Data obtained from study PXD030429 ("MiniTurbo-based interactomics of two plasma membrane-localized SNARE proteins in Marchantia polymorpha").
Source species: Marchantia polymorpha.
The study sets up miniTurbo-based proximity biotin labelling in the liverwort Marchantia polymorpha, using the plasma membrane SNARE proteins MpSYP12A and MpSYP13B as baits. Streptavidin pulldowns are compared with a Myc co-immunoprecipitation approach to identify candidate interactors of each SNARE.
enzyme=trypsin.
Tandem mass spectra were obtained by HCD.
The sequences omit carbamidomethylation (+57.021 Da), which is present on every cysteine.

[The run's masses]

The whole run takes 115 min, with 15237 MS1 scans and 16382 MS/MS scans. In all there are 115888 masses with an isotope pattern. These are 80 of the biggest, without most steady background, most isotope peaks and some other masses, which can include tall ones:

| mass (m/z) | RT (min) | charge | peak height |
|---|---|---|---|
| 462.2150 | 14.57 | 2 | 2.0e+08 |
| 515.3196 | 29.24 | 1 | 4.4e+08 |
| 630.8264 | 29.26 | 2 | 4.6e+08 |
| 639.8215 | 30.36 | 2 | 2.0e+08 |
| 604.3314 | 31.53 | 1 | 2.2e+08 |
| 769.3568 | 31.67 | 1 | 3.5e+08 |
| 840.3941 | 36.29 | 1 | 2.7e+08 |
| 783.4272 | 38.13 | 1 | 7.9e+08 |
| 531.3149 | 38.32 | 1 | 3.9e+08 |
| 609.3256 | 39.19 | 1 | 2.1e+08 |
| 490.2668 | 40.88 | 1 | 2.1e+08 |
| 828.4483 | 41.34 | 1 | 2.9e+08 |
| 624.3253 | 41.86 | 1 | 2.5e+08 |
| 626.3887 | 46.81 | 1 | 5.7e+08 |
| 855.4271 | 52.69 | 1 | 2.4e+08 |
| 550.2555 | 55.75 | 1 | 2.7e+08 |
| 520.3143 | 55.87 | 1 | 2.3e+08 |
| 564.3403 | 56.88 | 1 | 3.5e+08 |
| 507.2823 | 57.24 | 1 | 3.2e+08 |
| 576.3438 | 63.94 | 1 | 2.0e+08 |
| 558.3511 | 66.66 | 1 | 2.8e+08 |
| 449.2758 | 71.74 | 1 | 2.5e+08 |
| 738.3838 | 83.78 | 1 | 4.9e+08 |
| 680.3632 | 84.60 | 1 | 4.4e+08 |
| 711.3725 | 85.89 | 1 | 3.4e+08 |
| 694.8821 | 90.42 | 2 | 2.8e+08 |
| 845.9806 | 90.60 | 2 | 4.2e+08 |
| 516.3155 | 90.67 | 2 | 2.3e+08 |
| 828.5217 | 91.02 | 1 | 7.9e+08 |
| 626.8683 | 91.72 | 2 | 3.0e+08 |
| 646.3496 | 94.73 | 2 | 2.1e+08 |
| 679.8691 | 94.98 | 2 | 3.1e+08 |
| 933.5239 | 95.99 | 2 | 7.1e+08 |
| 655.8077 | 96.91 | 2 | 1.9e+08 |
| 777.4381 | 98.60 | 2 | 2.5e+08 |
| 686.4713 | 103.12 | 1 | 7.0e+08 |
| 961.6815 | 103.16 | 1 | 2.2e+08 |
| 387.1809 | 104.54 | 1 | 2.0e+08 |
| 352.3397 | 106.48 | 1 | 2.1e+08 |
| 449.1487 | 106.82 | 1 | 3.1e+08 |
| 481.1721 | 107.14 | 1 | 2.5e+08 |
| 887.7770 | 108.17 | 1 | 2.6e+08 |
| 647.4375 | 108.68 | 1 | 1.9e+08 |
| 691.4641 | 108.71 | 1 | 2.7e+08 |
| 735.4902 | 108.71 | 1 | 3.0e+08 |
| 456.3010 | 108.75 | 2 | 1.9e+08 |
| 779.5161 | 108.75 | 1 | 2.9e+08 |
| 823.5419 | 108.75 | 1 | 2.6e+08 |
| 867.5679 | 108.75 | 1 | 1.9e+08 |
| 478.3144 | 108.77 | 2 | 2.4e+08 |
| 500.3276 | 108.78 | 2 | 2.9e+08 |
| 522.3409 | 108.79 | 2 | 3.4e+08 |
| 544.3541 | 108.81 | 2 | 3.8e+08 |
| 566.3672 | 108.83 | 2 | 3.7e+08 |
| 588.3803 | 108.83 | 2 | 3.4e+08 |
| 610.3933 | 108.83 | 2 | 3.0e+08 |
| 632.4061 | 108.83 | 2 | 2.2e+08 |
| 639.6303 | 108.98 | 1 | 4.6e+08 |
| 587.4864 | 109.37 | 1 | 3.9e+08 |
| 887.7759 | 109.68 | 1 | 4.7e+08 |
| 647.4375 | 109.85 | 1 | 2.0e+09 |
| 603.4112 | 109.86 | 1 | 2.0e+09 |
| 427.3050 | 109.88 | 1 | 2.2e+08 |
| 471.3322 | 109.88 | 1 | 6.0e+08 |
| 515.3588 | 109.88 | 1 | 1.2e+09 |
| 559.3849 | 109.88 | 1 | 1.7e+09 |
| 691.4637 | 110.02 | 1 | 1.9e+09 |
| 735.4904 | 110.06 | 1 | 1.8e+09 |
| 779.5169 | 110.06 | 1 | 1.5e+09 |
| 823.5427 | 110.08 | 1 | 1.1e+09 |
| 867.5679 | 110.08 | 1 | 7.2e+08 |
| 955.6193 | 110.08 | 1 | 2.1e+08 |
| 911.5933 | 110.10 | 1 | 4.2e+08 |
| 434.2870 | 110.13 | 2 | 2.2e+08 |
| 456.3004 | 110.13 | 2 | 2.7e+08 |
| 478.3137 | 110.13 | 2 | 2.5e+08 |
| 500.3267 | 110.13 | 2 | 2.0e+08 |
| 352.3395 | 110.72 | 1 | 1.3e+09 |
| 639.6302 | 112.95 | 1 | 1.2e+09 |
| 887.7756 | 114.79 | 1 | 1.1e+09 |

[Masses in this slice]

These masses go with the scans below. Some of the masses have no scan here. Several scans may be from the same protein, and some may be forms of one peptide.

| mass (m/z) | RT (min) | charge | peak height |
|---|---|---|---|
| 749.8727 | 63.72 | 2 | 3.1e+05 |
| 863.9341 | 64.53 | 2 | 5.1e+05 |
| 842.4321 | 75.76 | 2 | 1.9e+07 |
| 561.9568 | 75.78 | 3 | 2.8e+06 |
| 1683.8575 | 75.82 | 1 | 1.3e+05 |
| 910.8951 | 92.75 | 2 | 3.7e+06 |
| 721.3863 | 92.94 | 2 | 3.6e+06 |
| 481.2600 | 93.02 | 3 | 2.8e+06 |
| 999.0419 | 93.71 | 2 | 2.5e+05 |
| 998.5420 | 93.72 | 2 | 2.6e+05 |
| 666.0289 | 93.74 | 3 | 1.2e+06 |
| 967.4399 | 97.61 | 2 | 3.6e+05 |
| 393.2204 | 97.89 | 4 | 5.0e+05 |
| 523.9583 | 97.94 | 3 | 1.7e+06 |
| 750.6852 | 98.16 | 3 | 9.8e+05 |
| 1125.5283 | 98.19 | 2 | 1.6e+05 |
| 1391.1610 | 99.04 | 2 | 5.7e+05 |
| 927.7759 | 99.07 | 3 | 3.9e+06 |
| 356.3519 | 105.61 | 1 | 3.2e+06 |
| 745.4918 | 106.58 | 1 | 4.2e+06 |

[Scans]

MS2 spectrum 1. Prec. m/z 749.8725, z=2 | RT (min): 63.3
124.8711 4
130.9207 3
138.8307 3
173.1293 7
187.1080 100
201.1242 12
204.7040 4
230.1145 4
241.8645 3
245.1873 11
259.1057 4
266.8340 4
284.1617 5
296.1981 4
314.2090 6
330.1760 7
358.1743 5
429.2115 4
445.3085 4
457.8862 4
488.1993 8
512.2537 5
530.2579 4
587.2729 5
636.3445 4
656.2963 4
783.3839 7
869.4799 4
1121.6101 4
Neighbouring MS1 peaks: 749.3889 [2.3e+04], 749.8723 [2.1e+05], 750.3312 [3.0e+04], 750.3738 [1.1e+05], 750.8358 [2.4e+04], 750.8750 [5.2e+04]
Interpreted peaks: 187.1080 = y2 +PA, 259.1057 = b3 +GSN, 358.1743 = b4 +V, 429.2115 = b5 +A, 530.2579 = b6 +T, 656.2963 = y7-H2O, 512.2537 = b6-H2O, 330.1760 = a4, 230.1145 = internal AAS, 296.1981 = internal PVV
Call: GSNVATPVVAASEEPA
Confidence: 0.90
Alternative assignments: none in contention
Protein: Srp40 C-terminal domain-containing protein (Mp_7g14560, A0AAF6BZL0)

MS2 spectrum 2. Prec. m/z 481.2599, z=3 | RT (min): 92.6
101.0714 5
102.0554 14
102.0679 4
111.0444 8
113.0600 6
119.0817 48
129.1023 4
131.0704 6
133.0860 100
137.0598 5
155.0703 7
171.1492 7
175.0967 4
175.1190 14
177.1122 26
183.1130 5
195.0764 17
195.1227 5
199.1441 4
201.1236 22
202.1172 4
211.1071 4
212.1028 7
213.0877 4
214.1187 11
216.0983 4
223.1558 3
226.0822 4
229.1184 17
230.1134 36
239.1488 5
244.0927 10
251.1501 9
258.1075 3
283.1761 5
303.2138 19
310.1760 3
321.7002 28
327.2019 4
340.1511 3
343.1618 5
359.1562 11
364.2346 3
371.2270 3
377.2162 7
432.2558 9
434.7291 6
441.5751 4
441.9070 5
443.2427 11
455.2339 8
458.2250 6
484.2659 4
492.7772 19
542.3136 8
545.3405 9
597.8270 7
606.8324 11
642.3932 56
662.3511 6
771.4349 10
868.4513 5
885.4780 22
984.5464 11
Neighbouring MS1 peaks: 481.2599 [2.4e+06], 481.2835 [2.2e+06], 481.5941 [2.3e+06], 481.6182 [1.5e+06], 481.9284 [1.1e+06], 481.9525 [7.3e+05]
Interpreted peaks: 175.1190 = y1 +R, 303.2138 = y2 +K, 432.2558 = y3 +E, 545.3405 = y4 +L, 642.3932 = y5 +P, 321.7002 = y5 2+, 771.4349 = y6 +E, 885.4780 = y7 +N, 443.2427 = y7 2+, 984.5464 = y8 +V, 492.7772 = y8 2+, 542.3136 = y9 2+ +V, 606.8324 = y10 2+ +E, 230.1134 = b2 +TQ, 359.1562 = b3 +E, 458.2250 = b4 +V, 377.2162 = y6-H2O 2+, 868.4513 = y7-NH3, 434.7291 = y7-NH3 2+, 484.2659 = y8-NH3 2+, 597.8270 = y10-H2O 2+, 662.3511 = y11-NH3 2+, 212.1028 = b2-H2O, 213.0877 = b2-NH3, 202.1172 = a2, 171.1492 = internal VV-CO, 199.1441 = internal VV, 201.1236 = internal EV-CO, 211.1071 = internal EV-H2O, 214.1187 = internal VN, 216.0983 = internal NE-CO, 226.0822 = internal NE-H2O, 229.1184 = internal EV, 244.0927 = internal NE, 258.1075 = internal QE, 343.1618 = internal VNE, 371.2270 = internal LEK, 101.0714 = imm(Q), 102.0554 = imm(E)
Call: TQEVVNEPLEKR
Confidence: 0.99
Alternative assignments: none in contention
Protein: Srp40 C-terminal domain-containing protein (Mp_7g14560, A0AAF6BZL0)

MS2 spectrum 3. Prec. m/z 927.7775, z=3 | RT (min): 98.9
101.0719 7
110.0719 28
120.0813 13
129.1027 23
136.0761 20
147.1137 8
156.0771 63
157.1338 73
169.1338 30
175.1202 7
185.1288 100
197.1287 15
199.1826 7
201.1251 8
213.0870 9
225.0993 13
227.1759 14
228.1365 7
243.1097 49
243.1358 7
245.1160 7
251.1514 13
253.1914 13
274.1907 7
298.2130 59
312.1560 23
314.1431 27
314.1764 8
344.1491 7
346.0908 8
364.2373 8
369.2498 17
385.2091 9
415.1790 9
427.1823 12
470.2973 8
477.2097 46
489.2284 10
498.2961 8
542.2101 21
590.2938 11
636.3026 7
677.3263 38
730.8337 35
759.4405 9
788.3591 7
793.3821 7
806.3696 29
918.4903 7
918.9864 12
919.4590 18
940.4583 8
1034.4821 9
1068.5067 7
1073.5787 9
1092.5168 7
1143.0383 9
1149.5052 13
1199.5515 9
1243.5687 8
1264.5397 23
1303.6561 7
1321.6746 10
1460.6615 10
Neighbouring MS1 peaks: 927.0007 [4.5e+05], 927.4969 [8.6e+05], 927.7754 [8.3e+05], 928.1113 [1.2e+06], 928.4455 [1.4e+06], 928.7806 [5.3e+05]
Interpreted peaks: 156.0771 = y1 +H, 243.1097 = y2 +S, 314.1431 = y3 +A, 477.2097 = y4 +Y, 590.2938 = y5 +I, 677.3263 = y6 +S, 806.3696 = y7 +E, 919.4590 = y8 +L, 1034.4821 = y9 +D, 1149.5052 = y10 +D, 1264.5397 = y11 +D, 1460.6615 = y13 +PV, 730.8337 = y13 2+, 185.1288 = b2 +AL, 298.2130 = b3 +L, 369.2498 = b4 +A, 498.2961 = b5 +E, 1321.6746 = b13, 225.0993 = y2-H2O, 788.3591 = y7-H2O, 1303.6561 = b13-H2O, 157.1338 = a2, 470.2973 = a5, 169.1338 = internal PV-CO, 197.1287 = internal PV, 199.1826 = internal LL-CO, 201.1251 = internal SI, 227.1759 = internal LL, 243.1358 = internal LE, 312.1560 = internal PVD, 346.0908 = internal DDD, 427.1823 = internal PVDD, 542.2101 = internal PVDDD, 110.0719 = imm(H), 120.0813 = imm(F), 136.0761 = imm(Y)
Call: ALLAETSFKESGSPVDDDLESIYASH
Confidence: 0.99
Alternative assignments: none in contention
Protein: Srp40 C-terminal domain-containing protein (Mp_7g14560, A0AAF6BZL0)

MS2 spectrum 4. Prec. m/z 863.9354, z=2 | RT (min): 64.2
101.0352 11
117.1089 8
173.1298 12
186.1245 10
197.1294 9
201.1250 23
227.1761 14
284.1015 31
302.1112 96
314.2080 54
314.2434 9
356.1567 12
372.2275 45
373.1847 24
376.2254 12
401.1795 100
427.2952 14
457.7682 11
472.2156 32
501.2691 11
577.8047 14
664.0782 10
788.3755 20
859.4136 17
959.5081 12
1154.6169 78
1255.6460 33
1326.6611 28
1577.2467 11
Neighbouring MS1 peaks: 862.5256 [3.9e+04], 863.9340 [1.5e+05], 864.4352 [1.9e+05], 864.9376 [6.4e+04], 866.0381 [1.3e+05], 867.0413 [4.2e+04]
Interpreted peaks: 372.2275 = y4, 501.2691 = y5 +E, 788.3755 = y8 +ASE, 859.4136 = y9 +A, 1154.6169 = y12 +PVV, 577.8047 = y12 2+, 1255.6460 = y13 +T, 101.0352 = b1 +[Carbamyl]-G, 302.1112 = b3 +SN, 401.1795 = b4 +V, 472.2156 = b5 +A, 186.1245 = y2-H2O, 284.1015 = b3-H2O, 373.1847 = a4, 197.1294 = internal PV
Call: [Carbamyl]-GSNVATPVVAASEEPAGK
Confidence: 0.85
Alternative assignments: none in contention
Protein: Srp40 C-terminal domain-containing protein (Mp_7g14560, A0AAF6BZL0)

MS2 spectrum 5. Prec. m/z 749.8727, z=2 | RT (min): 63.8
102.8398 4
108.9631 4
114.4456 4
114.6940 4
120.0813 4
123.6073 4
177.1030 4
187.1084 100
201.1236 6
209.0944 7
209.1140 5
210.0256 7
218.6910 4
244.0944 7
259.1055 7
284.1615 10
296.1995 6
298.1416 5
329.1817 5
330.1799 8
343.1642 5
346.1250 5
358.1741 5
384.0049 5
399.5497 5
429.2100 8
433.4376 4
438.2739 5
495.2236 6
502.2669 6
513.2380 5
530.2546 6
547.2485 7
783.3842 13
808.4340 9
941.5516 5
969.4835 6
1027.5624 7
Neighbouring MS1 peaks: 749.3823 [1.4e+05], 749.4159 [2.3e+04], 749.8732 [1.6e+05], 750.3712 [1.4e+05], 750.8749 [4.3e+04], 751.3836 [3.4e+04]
The same precursor as scan 1. Shared peaks include that scan's b3, b4, b5, b6 and y2.
Interpreted peaks: 187.1084 = y2 +PA, 969.4835 = y10, 259.1055 = b3 +GSN, 358.1741 = b4 +V, 429.2100 = b5 +A, 530.2546 = b6 +T, 298.1416 = y3-H2O, 513.2380 = b6-NH3, 808.4340 = b9-NH3, 330.1799 = a4, 502.2669 = a6, 296.1995 = internal PVV, 329.1817 = internal VAAS, 346.1250 = internal SEE, 438.2739 = internal PVVAA
Call: GSNVATPVVAASEEPA
Confidence: 0.80
Alternative assignments: none in contention
Protein: Srp40 C-terminal domain-containing protein (Mp_7g14560, A0AAF6BZL0), if the peptide is right

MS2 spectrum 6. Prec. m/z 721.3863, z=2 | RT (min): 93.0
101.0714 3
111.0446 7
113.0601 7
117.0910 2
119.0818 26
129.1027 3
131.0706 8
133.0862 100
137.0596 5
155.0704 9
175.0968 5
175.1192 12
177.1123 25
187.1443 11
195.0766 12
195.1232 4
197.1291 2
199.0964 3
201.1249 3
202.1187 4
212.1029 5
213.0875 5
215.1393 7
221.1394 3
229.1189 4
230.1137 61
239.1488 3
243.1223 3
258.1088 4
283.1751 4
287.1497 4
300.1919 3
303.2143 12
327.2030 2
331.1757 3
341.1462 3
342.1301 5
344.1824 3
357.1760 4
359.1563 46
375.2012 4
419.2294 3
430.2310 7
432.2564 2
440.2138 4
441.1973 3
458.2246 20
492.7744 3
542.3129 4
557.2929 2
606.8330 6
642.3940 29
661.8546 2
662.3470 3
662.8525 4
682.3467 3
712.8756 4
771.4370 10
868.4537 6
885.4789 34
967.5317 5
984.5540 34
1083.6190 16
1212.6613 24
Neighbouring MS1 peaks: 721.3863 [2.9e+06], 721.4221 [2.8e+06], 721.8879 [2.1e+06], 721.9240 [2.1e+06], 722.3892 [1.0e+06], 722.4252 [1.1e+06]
The same neutral mass as scan 2, in a different charge state and at about the same time. Recurring here: that scan's y3, y5, y6, y7, y8, y8 2+, y9 2+ and y10 2+.
Interpreted peaks: 175.1192 = y1 +R, 303.2143 = y2 +K, 432.2564 = y3 +E, 642.3940 = y5 +PL, 771.4370 = y6 +E, 885.4789 = y7 +N, 984.5540 = y8 +V, 492.7744 = y8 2+, 1083.6190 = y9 +V, 542.3129 = y9 2+, 1212.6613 = y10 +E, 606.8330 = y10 2+, 230.1137 = b2 +TQ, 359.1563 = b3 +E, 458.2246 = b4 +V, 557.2929 = b5 +V, 868.4537 = y7-NH3, 661.8546 = y11-H2O 2+, 662.3470 = y11-NH3 2+, 212.1029 = b2-H2O, 213.0875 = b2-NH3, 341.1462 = b3-H2O, 342.1301 = b3-NH3, 440.2138 = b4-H2O, 441.1973 = b4-NH3, 202.1187 = a2, 430.2310 = a4, 712.8756 = precursor-NH3 2+, 201.1249 = internal EV-CO, 229.1189 = internal EV, 258.1088 = internal QE, 357.1760 = internal QEV, 101.0714 = imm(Q), 662.8525 = y11-NH3 2+ 13C
Call: TQEVVNEPLEKR
Confidence: 0.99
Alternative assignments: none in contention
Protein: Srp40 C-terminal domain-containing protein (Mp_7g14560, A0AAF6BZL0)

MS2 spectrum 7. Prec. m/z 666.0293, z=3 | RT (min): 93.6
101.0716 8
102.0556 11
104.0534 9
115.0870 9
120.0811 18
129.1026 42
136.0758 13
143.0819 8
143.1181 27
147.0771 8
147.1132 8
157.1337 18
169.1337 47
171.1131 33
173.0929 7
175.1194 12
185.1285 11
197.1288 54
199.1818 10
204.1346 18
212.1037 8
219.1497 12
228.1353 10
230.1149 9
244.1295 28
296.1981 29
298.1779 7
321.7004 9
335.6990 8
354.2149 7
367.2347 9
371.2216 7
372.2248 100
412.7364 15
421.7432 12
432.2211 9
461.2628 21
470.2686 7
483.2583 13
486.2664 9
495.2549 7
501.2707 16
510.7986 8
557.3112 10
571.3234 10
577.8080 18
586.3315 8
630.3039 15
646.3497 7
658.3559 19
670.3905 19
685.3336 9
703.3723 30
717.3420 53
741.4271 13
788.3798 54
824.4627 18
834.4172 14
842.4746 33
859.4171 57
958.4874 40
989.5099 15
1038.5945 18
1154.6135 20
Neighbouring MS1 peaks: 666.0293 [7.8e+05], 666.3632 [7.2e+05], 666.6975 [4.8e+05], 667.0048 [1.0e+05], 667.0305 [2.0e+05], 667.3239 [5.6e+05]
Compared with scan 4, this peptide measures about 269.21 Da heavier. Recurring here: scan 4's y4, y5, y8, y9, y12 and y12 2+. Shifted by that mass: that scan's b3 to 571.3234 (b6 here), b4 to 670.3905 (b7 here), b5 to 741.4271 (b8 here).
Interpreted peaks: 147.1132 = y1 +K, 204.1346 = y2 +G, 372.2248 = y4 +PA, 501.2707 = y5 +E, 717.3420 = y7 +SE, 788.3798 = y8 +A, 859.4171 = y9 +A, 958.4874 = y10 +V, 1154.6135 = y12 +PV, 577.8080 = y12 2+, 185.1285 = b2 +AI, 571.3234 = b6, 670.3905 = b7 +V, 335.6990 = b7 2+, 741.4271 = b8 +A, 371.2216 = b8 2+, 842.4746 = b9 +T, 421.7432 = b9 2+, 470.2686 = b10 2+ +P, 1038.5945 = b11 +V, 129.1026 = y1-H2O, 354.2149 = y4-H2O, 483.2583 = y5-H2O, 296.1981 = b3-NH3, 824.4627 = b9-H2O, 412.7364 = b9-H2O 2+, 461.2628 = b10-H2O 2+, 510.7986 = b11-H2O 2+, 157.1337 = a2, 115.0870 = internal AA-CO, 143.0819 = internal AA, 143.1181 = internal VA-CO, 169.1337 = internal PV-CO, 171.1131 = internal VA, 173.0929 = internal AT, 197.1288 = internal PV, 212.1037 = internal AAS-H2O, 230.1149 = internal AAS, 298.1779 = internal TPV, 367.2347 = internal PVVA, 102.0556 = imm(E)
Call: AIKGSNVATPVVAASEEPAGK
Confidence: 0.99
Alternative assignments: none in contention
Protein: Srp40 C-terminal domain-containing protein (Mp_7g14560, A0AAF6BZL0)

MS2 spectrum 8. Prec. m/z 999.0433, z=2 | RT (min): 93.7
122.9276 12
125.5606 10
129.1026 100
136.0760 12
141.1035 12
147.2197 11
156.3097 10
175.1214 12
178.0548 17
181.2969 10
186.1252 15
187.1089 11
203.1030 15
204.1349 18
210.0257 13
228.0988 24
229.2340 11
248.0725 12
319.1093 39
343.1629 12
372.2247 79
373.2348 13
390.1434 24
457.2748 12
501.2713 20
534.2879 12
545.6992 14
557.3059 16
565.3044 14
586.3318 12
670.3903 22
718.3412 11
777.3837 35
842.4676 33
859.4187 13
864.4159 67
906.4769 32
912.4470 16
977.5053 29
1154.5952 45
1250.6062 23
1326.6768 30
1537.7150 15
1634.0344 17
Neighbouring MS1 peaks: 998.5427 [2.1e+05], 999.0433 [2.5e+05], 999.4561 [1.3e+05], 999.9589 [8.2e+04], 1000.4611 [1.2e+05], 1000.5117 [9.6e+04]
Interpreted peaks: 204.1349 = y2 +GK, 372.2247 = y4 +PA, 501.2713 = y5 +E, 859.4187 = y9, 1154.5952 = y12 +PVV, 1326.6768 = y14 +AT, 906.4769 = y19 2+, 457.2748 = b5, 670.3903 = b7 +NV, 842.4676 = b9 +AT, 129.1026 = y1-H2O, 186.1252 = y2-H2O, 187.1089 = y2-NH3
Call: AIKGSNVATPVVAASEEPAGK picked at isotope +1
Confidence: 0.90
Alternative assignments: none in contention
Protein: Srp40 C-terminal domain-containing protein (Mp_7g14560, A0AAF6BZL0)

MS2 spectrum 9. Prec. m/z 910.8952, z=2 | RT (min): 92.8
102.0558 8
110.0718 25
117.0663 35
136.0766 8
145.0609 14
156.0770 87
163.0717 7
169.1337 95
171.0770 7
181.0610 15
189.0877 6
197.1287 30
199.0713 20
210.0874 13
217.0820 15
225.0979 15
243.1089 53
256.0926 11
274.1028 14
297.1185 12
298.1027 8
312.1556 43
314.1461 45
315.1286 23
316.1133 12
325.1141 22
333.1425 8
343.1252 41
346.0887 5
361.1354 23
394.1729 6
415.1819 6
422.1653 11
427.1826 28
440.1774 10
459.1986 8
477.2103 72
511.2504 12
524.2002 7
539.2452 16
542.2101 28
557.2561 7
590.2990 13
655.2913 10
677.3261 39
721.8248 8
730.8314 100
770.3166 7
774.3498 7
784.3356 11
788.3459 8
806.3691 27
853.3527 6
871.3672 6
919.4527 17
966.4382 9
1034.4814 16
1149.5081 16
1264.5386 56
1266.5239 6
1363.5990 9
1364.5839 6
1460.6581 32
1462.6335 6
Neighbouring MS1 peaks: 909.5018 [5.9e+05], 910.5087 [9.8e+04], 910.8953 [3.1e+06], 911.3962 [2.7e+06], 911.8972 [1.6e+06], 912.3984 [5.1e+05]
Relative to scan 3, this peptide measures about 960.53 Da lighter. Recurring here: scan 3's y6, y7, y8, y9, y10, y11, y13 and y13 2+. Shifted by that mass: that scan's b13 to 361.1354 (b4 here).
Interpreted peaks: 156.0770 = y1 +H, 243.1089 = y2 +S, 314.1461 = y3 +A, 477.2103 = y4 +Y, 590.2990 = y5 +I, 677.3261 = y6 +S, 806.3691 = y7 +E, 919.4527 = y8 +L, 1034.4814 = y9 +D, 1149.5081 = y10 +D, 1264.5386 = y11 +D, 1363.5990 = y12 +V, 1460.6581 = y13 +P, 730.8314 = y13 2+, 774.3498 = y14 2+ +S, 217.0820 = b2 +ES, 274.1028 = b3 +G, 361.1354 = b4 +S, 557.2561 = b6 +PV, 225.0979 = y2-H2O, 459.1986 = y4-H2O, 721.8248 = y13-H2O 2+, 199.0713 = b2-H2O, 256.0926 = b3-H2O, 343.1252 = b4-H2O, 440.1774 = b5-H2O, 539.2452 = b6-H2O, 102.0558 = a1, 189.0877 = a2, 333.1425 = a4, 117.0663 = internal SG-CO, 145.0609 = internal SG, 169.1337 = internal PV-CO, 197.1287 = internal PV, 312.1556 = internal PVD, 346.0887 = internal DDD, 427.1826 = internal PVDD, 542.2101 = internal PVDDD, 655.2913 = internal PVDDDL, 110.0718 = imm(H), 136.0766 = imm(Y)
Call: ESGSPVDDDLESIYASH
Confidence: 0.99
Alternative assignments: none in contention
Protein: Srp40 C-terminal domain-containing protein (Mp_7g14560, A0AAF6BZL0)

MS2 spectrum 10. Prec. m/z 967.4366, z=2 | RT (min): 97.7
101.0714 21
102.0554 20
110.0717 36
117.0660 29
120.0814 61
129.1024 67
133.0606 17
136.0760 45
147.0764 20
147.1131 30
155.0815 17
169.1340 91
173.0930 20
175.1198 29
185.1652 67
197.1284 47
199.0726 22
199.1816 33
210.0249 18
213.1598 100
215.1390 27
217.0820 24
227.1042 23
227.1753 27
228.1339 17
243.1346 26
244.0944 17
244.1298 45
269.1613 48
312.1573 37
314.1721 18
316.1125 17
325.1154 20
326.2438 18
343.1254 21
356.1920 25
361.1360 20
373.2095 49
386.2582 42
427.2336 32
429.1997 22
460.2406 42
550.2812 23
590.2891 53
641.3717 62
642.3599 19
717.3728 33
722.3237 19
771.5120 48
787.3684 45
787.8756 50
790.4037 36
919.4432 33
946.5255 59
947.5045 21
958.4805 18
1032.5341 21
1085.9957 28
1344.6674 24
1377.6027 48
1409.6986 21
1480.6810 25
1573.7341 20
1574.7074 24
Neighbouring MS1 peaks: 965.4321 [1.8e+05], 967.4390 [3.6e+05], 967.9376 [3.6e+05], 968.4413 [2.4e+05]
Against scan 9, the neutral mass is about 113.08 Da heavier. The peaks in common include scan 9's b2 and b4. Moved by the same mass: scan 9's y1 to 269.1613 (y2 here), y2 to 356.1920 (y3 here), y3 to 427.2336 (y4 here), y4 to 590.2891 (y5 here), y6 to 790.4037 (y7 here).
Interpreted peaks: 269.1613 = y2 +HL, 356.1920 = y3 +S, 427.2336 = y4 +A, 590.2891 = y5 +Y, 790.4037 = y7 +SI, 919.4432 = y8 +E, 1032.5341 = y9 +L, 1377.6027 = y12 +DDD, 1573.7341 = y14 +PV, 787.3684 = y14 2+, 217.0820 = b2 +ES, 361.1360 = b4 +GS, 199.0726 = b2-H2O, 343.1254 = b4-H2O, 102.0554 = a1, 312.1573 = internal PVD, 110.0717 = imm(H), 136.0760 = imm(Y), 787.8756 = y14 2+ 13C
Call: ESGSPVDDDLESIYASHL
Confidence: 0.99
Alternative assignments: none in contention
Protein: Srp40 C-terminal domain-containing protein (Mp_7g14560, A0AAF6BZL0)

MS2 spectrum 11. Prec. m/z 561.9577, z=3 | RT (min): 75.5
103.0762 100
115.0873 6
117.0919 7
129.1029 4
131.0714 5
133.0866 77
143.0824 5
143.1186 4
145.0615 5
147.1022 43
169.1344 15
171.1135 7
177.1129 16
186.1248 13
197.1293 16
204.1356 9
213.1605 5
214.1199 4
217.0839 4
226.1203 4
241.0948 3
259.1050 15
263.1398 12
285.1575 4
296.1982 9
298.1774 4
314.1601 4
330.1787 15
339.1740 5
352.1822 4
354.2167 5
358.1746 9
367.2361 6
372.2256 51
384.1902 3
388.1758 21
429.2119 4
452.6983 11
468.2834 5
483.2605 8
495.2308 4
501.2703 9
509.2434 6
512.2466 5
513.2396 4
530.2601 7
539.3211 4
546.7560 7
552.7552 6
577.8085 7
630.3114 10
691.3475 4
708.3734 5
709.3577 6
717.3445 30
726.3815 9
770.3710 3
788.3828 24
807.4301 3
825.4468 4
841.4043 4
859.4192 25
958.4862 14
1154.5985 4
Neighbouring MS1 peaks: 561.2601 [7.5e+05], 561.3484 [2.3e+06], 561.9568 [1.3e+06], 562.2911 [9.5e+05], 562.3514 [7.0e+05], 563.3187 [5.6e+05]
Against scan 4, this peptide measures about 43.00 Da lighter. Recurring here: that scan's y4, y5, y8, y9 and y12 2+. Shifted by that mass: scan 4's b3 to 259.1050, b4 to 358.1746, b5 to 429.2119.
Interpreted peaks: 204.1356 = y2 +GK, 372.2256 = y4 +PA, 501.2703 = y5 +E, 630.3114 = y6 +E, 717.3445 = y7 +S, 788.3828 = y8 +A, 859.4192 = y9 +A, 958.4862 = y10 +V, 577.8085 = y12 2+ +PV, 145.0615 = b2 +GS, 259.1050 = b3 +N, 358.1746 = b4 +V, 429.2119 = b5 +A, 530.2601 = b6 +T, 726.3815 = b8 +PV, 825.4468 = b9 +V, 129.1029 = y1-H2O, 186.1248 = y2-H2O, 354.2167 = y4-H2O, 483.2605 = y5-H2O, 770.3710 = y8-H2O, 841.4043 = y9-H2O, 241.0948 = b3-H2O, 512.2466 = b6-H2O, 708.3734 = b8-H2O, 709.3577 = b8-NH3, 330.1787 = a4, 226.1203 = internal PAG, 285.1575 = internal NVA, 296.1982 = internal PVV, 298.1774 = internal TPV, 367.2361 = internal PVVA
Call: GSNVATPVVAASEEPAGK
Confidence: 0.99
Alternative assignments: none in contention
Protein: Srp40 C-terminal domain-containing protein (Mp_7g14560, A0AAF6BZL0)

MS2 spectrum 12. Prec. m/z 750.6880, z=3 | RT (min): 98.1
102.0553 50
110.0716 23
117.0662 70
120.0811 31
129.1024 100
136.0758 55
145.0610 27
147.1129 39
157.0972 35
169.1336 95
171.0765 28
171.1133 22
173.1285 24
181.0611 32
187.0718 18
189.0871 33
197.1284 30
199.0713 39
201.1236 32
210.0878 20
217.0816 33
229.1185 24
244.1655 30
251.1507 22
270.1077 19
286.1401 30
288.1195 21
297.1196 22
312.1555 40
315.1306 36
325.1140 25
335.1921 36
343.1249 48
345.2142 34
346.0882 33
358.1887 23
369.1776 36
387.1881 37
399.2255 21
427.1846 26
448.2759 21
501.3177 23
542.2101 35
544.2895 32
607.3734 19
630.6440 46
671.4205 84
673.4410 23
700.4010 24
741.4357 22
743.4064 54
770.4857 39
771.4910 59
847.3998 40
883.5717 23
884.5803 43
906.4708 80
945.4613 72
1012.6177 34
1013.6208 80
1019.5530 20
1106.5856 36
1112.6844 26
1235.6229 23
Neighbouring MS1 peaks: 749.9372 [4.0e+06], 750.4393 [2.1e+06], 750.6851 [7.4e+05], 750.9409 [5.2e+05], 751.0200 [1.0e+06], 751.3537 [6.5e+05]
Relative to scan 10, the neutral mass is about 316.18 Da heavier. The peaks in common include scan 10's b2. Shifted by that mass, divided by the ion's charge: that scan's y4 to 743.4064 (y7 here), y5 to 906.4708 (y8 here), y7 to 1106.5856 (y10 here), y8 to 1235.6229 (y11 here), y14 2+ to 945.4613 (y17 2+ here).
Interpreted peaks: 147.1129 = y1 +K, 335.1921 = y3 +ST, 448.2759 = y4 +L, 743.4064 = y7 +ASH, 906.4708 = y8 +Y, 1019.5530 = y9 +I, 1106.5856 = y10 +S, 1235.6229 = y11 +E, 847.3998 = y15 2+, 945.4613 = y17 2+ +PV, 217.0816 = b2 +ES, 129.1024 = y1-H2O, 199.0713 = b2-H2O, 343.1249 = b4-H2O, 102.0553 = a1, 189.0871 = a2, 312.1555 = internal PVD, 346.0882 = internal DDD, 427.1846 = internal PVDD, 542.2101 = internal PVDDD, 110.0716 = imm(H), 136.0758 = imm(Y)
Call: ESGSPVDDDLESIYASHLSTK
Confidence: 0.99
Alternative assignments: none in contention
Protein: Srp40 C-terminal domain-containing protein (Mp_7g14560, A0AAF6BZL0)
Another precursor seems to contribute: VGETVELVGLRPTK (2+), giving 157.0972 = b2, 286.1401 = b3, 345.2142 = y3, 387.1881 = b4, 501.3177 = y4, 671.4205 = y6, 770.4857 = y7, 883.5717 = y8, 1012.6177 = y9

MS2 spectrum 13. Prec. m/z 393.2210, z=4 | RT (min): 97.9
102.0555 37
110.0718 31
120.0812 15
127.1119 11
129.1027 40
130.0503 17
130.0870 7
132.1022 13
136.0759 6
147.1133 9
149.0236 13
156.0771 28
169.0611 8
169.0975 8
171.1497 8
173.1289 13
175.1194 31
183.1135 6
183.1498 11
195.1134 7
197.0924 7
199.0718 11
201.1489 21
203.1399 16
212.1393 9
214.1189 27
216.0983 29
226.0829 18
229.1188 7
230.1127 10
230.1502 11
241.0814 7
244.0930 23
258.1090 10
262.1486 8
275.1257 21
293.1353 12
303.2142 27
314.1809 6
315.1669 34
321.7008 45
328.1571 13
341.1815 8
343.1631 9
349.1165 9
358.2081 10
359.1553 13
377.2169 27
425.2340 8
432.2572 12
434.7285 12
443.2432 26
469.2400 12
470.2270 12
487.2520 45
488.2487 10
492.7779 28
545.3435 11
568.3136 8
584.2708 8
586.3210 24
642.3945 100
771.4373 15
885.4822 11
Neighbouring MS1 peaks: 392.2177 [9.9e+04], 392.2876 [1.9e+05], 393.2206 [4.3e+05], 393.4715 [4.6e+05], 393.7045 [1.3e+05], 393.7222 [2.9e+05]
Against scan 6, the neutral mass is about 128.10 Da heavier. Shared peaks include that scan's y1, y2, y3, y5, y6, y7 and y8 2+. Shifted by that mass: scan 6's b2 to 358.2081 (b3 here), b3 to 487.2520 (b4 here), b4 to 586.3210 (b5 here).
Interpreted peaks: 175.1194 = y1 +R, 303.2142 = y2 +K, 432.2572 = y3 +E, 545.3435 = y4 +L, 642.3945 = y5 +P, 321.7008 = y5 2+, 771.4373 = y6 +E, 885.4822 = y7 +N, 443.2432 = y7 2+, 492.7779 = y8 2+ +V, 230.1502 = b2 +KT, 358.2081 = b3 +Q, 487.2520 = b4 +E, 586.3210 = b5 +V, 377.2169 = y6-H2O 2+, 434.7285 = y7-NH3 2+, 212.1393 = b2-H2O, 341.1815 = b3-NH3, 469.2400 = b4-H2O, 470.2270 = b4-NH3, 568.3136 = b5-H2O, 214.1189 = internal VN, 216.0983 = internal NE-CO, 226.0829 = internal NE-H2O, 229.1188 = internal EV, 230.1127 = internal TQ, 244.0930 = internal NE, 258.1090 = internal QE, 343.1631 = internal VNE, 359.1553 = internal TQE, 102.0555 = imm(E)
Call: KTQEVVNEPLEKR
Confidence: 0.99
Alternative assignments: none in contention
Protein: Srp40 C-terminal domain-containing protein (Mp_7g14560, A0AAF6BZL0)

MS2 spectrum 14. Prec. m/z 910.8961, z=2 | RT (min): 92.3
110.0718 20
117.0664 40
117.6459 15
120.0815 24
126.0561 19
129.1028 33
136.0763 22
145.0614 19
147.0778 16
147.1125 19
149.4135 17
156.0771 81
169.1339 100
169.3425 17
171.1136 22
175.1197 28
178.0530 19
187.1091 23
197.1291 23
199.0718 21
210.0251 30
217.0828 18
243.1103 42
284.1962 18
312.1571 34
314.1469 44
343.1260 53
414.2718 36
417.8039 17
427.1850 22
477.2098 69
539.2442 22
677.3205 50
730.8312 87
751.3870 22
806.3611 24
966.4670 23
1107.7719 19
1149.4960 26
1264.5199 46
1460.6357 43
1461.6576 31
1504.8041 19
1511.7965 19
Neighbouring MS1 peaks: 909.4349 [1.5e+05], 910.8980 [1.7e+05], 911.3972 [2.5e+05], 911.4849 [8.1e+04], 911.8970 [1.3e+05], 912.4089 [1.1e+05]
Same precursor as scan 9. Recurring here: that scan's y3, y4, y6, y7, y10, y11, y13 and y13 2+.
Interpreted peaks: 156.0771 = y1 +H, 243.1103 = y2 +S, 314.1469 = y3 +A, 477.2098 = y4 +Y, 677.3205 = y6 +SI, 806.3611 = y7 +E, 1149.4960 = y10 +DDL, 1264.5199 = y11 +D, 1460.6357 = y13 +PV, 730.8312 = y13 2+, 217.0828 = b2 +ES, 199.0718 = b2-H2O, 343.1260 = b4-H2O, 539.2442 = b6-H2O, 117.0664 = internal SG-CO, 145.0614 = internal SG, 169.1339 = internal PV-CO, 197.1291 = internal PV, 312.1571 = internal PVD, 427.1850 = internal PVDD, 110.0718 = imm(H), 136.0763 = imm(Y)
Call: ESGSPVDDDLESIYASH
Confidence: 0.99
Alternative assignments: none in contention
Protein: Srp40 C-terminal domain-containing protein (Mp_7g14560, A0AAF6BZL0)

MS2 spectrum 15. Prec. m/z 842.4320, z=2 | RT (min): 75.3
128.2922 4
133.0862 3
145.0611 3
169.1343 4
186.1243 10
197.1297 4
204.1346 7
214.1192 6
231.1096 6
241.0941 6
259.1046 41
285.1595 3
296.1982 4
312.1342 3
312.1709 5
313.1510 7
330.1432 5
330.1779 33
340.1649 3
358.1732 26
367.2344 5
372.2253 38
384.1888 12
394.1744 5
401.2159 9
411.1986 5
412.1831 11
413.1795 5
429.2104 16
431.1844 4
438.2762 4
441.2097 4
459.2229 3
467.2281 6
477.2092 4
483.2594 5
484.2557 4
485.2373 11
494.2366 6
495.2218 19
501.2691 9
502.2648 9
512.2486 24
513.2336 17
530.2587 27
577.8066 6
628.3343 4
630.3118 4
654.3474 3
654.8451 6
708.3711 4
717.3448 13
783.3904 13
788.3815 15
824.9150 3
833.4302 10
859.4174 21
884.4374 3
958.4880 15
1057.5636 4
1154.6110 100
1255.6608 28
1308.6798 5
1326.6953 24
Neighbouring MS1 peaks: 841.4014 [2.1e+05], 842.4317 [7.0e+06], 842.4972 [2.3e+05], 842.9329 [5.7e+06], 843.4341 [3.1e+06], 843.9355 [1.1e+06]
The same neutral mass as scan 11, at another charge and at about the same time. Shared peaks include that scan's y4, y5, y6, y7, y8, y9, y10 and y12 2+.
Interpreted peaks: 204.1346 = y2 +GK, 372.2253 = y4 +PA, 501.2691 = y5 +E, 630.3118 = y6 +E, 717.3448 = y7 +S, 788.3815 = y8 +A, 859.4174 = y9 +A, 958.4880 = y10 +V, 1057.5636 = y11 +V, 1154.6110 = y12 +P, 577.8066 = y12 2+, 1255.6608 = y13 +T, 628.3343 = y13 2+, 1326.6953 = y14 +A, 145.0611 = b2 +GS, 259.1046 = b3 +N, 358.1732 = b4 +V, 429.2104 = b5 +A, 530.2587 = b6 +T, 186.1243 = y2-H2O, 483.2594 = y5-H2O, 1308.6798 = y14-H2O, 654.8451 = y14-H2O 2+, 241.0941 = b3-H2O, 340.1649 = b4-H2O, 411.1986 = b5-H2O, 412.1831 = b5-NH3, 512.2486 = b6-H2O, 513.2336 = b6-NH3, 708.3711 = b8-H2O, 231.1096 = a3, 330.1779 = a4, 401.2159 = a5, 502.2648 = a6, 833.4302 = precursor-H2O 2+, 169.1343 = internal PV-CO, 197.1297 = internal PV, 214.1192 = internal NV, 285.1595 = internal NVA, 296.1982 = internal PVV, 367.2344 = internal PVVA, 438.2762 = internal PVVAA
Call: GSNVATPVVAASEEPAGK
Confidence: 0.99
Alternative assignments: none in contention
Protein: Srp40 C-terminal domain-containing protein (Mp_7g14560, A0AAF6BZL0)

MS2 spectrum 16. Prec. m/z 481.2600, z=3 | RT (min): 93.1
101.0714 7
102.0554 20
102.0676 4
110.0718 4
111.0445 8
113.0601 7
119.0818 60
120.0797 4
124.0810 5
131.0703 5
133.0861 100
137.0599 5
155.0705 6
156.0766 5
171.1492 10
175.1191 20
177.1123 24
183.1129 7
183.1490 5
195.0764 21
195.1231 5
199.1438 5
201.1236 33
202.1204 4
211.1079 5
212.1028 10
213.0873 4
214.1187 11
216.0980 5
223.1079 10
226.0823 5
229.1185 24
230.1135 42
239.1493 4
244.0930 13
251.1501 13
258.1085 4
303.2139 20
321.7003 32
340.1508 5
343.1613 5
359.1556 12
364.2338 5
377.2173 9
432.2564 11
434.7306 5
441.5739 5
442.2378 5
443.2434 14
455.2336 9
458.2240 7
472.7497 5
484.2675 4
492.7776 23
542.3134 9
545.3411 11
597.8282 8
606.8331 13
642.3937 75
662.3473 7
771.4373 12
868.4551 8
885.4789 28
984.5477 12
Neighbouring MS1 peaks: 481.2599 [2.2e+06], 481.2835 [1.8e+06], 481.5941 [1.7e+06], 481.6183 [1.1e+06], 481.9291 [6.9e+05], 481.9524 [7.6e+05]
The same neutral mass as scan 6, in a different charge state and at about the same time. The peaks in common include scan 6's y3, y5, y6, y7, y8, y8 2+, y9 2+ and y10 2+.
Interpreted peaks: 175.1191 = y1 +R, 303.2139 = y2 +K, 432.2564 = y3 +E, 545.3411 = y4 +L, 642.3937 = y5 +P, 321.7003 = y5 2+, 771.4373 = y6 +E, 885.4789 = y7 +N, 443.2434 = y7 2+, 984.5477 = y8 +V, 492.7776 = y8 2+, 542.3134 = y9 2+ +V, 606.8331 = y10 2+ +E, 230.1135 = b2 +TQ, 359.1556 = b3 +E, 458.2240 = b4 +V, 377.2173 = y6-H2O 2+, 868.4551 = y7-NH3, 434.7306 = y7-NH3 2+, 484.2675 = y8-NH3 2+, 597.8282 = y10-H2O 2+, 662.3473 = y11-NH3 2+, 212.1028 = b2-H2O, 213.0873 = b2-NH3, 202.1204 = a2, 171.1492 = internal VV-CO, 199.1438 = internal VV, 201.1236 = internal EV-CO, 211.1079 = internal EV-H2O, 214.1187 = internal VN, 216.0980 = internal NE-CO, 226.0823 = internal NE-H2O, 229.1185 = internal EV, 244.0930 = internal NE, 258.1085 = internal QE, 343.1613 = internal VNE, 101.0714 = imm(Q), 102.0554 = imm(E)
Call: TQEVVNEPLEKR
Confidence: 0.99
Alternative assignments: none in contention
Protein: Srp40 C-terminal domain-containing protein (Mp_7g14560, A0AAF6BZL0)

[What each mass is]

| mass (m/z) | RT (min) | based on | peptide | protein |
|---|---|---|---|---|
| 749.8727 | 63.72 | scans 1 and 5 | GSNVATPVVAASEEPA | Srp40 C-terminal domain-containing protein (A0AAF6BZL0) |
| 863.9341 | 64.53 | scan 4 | [Carbamyl]-GSNVATPVVAASEEPAGK | Srp40 C-terminal domain-containing protein (A0AAF6BZL0) |
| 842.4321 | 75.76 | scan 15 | GSNVATPVVAASEEPAGK | Srp40 C-terminal domain-containing protein (A0AAF6BZL0) |
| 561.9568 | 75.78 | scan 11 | GSNVATPVVAASEEPAGK | Srp40 C-terminal domain-containing protein (A0AAF6BZL0) |
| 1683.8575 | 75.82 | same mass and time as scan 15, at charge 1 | GSNVATPVVAASEEPAGK | Srp40 C-terminal domain-containing protein (A0AAF6BZL0) |
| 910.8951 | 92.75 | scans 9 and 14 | ESGSPVDDDLESIYASH | Srp40 C-terminal domain-containing protein (A0AAF6BZL0) |
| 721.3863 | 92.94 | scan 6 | TQEVVNEPLEKR | Srp40 C-terminal domain-containing protein (A0AAF6BZL0) |
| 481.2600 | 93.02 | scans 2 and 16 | TQEVVNEPLEKR | Srp40 C-terminal domain-containing protein (A0AAF6BZL0) |
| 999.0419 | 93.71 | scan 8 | AIKGSNVATPVVAASEEPAGK picked at isotope +1 | Srp40 C-terminal domain-containing protein (A0AAF6BZL0) |
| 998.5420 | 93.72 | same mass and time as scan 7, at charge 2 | AIKGSNVATPVVAASEEPAGK | Srp40 C-terminal domain-containing protein (A0AAF6BZL0) |
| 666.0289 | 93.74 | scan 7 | AIKGSNVATPVVAASEEPAGK | Srp40 C-terminal domain-containing protein (A0AAF6BZL0) |
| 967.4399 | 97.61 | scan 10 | ESGSPVDDDLESIYASHL | Srp40 C-terminal domain-containing protein (A0AAF6BZL0) |
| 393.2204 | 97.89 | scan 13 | KTQEVVNEPLEKR | Srp40 C-terminal domain-containing protein (A0AAF6BZL0) |
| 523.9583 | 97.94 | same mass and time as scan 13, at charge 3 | KTQEVVNEPLEKR | Srp40 C-terminal domain-containing protein (A0AAF6BZL0) |
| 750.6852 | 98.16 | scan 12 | ESGSPVDDDLESIYASHLSTK | Srp40 C-terminal domain-containing protein (A0AAF6BZL0) |
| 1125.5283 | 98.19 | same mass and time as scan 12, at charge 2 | ESGSPVDDDLESIYASHLSTK | Srp40 C-terminal domain-containing protein (A0AAF6BZL0) |
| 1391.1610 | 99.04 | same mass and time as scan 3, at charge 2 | ALLAETSFKESGSPVDDDLESIYASH | Srp40 C-terminal domain-containing protein (A0AAF6BZL0) |
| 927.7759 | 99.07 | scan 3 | ALLAETSFKESGSPVDDDLESIYASH | Srp40 C-terminal domain-containing protein (A0AAF6BZL0) |
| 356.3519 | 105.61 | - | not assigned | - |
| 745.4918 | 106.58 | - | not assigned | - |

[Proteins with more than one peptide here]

- Scans 1, 2, 3, 4, 6, 7, 8, 9, 10, 11, 12, 13, 14, 15 and 16: 9 peptides of Srp40 C-terminal domain-containing protein (Mp_7g14560, A0AAF6BZL0). These scans cover residues 44-73, 80-92 and 637-657 of its 790 residues. Scan 5 may belong here too.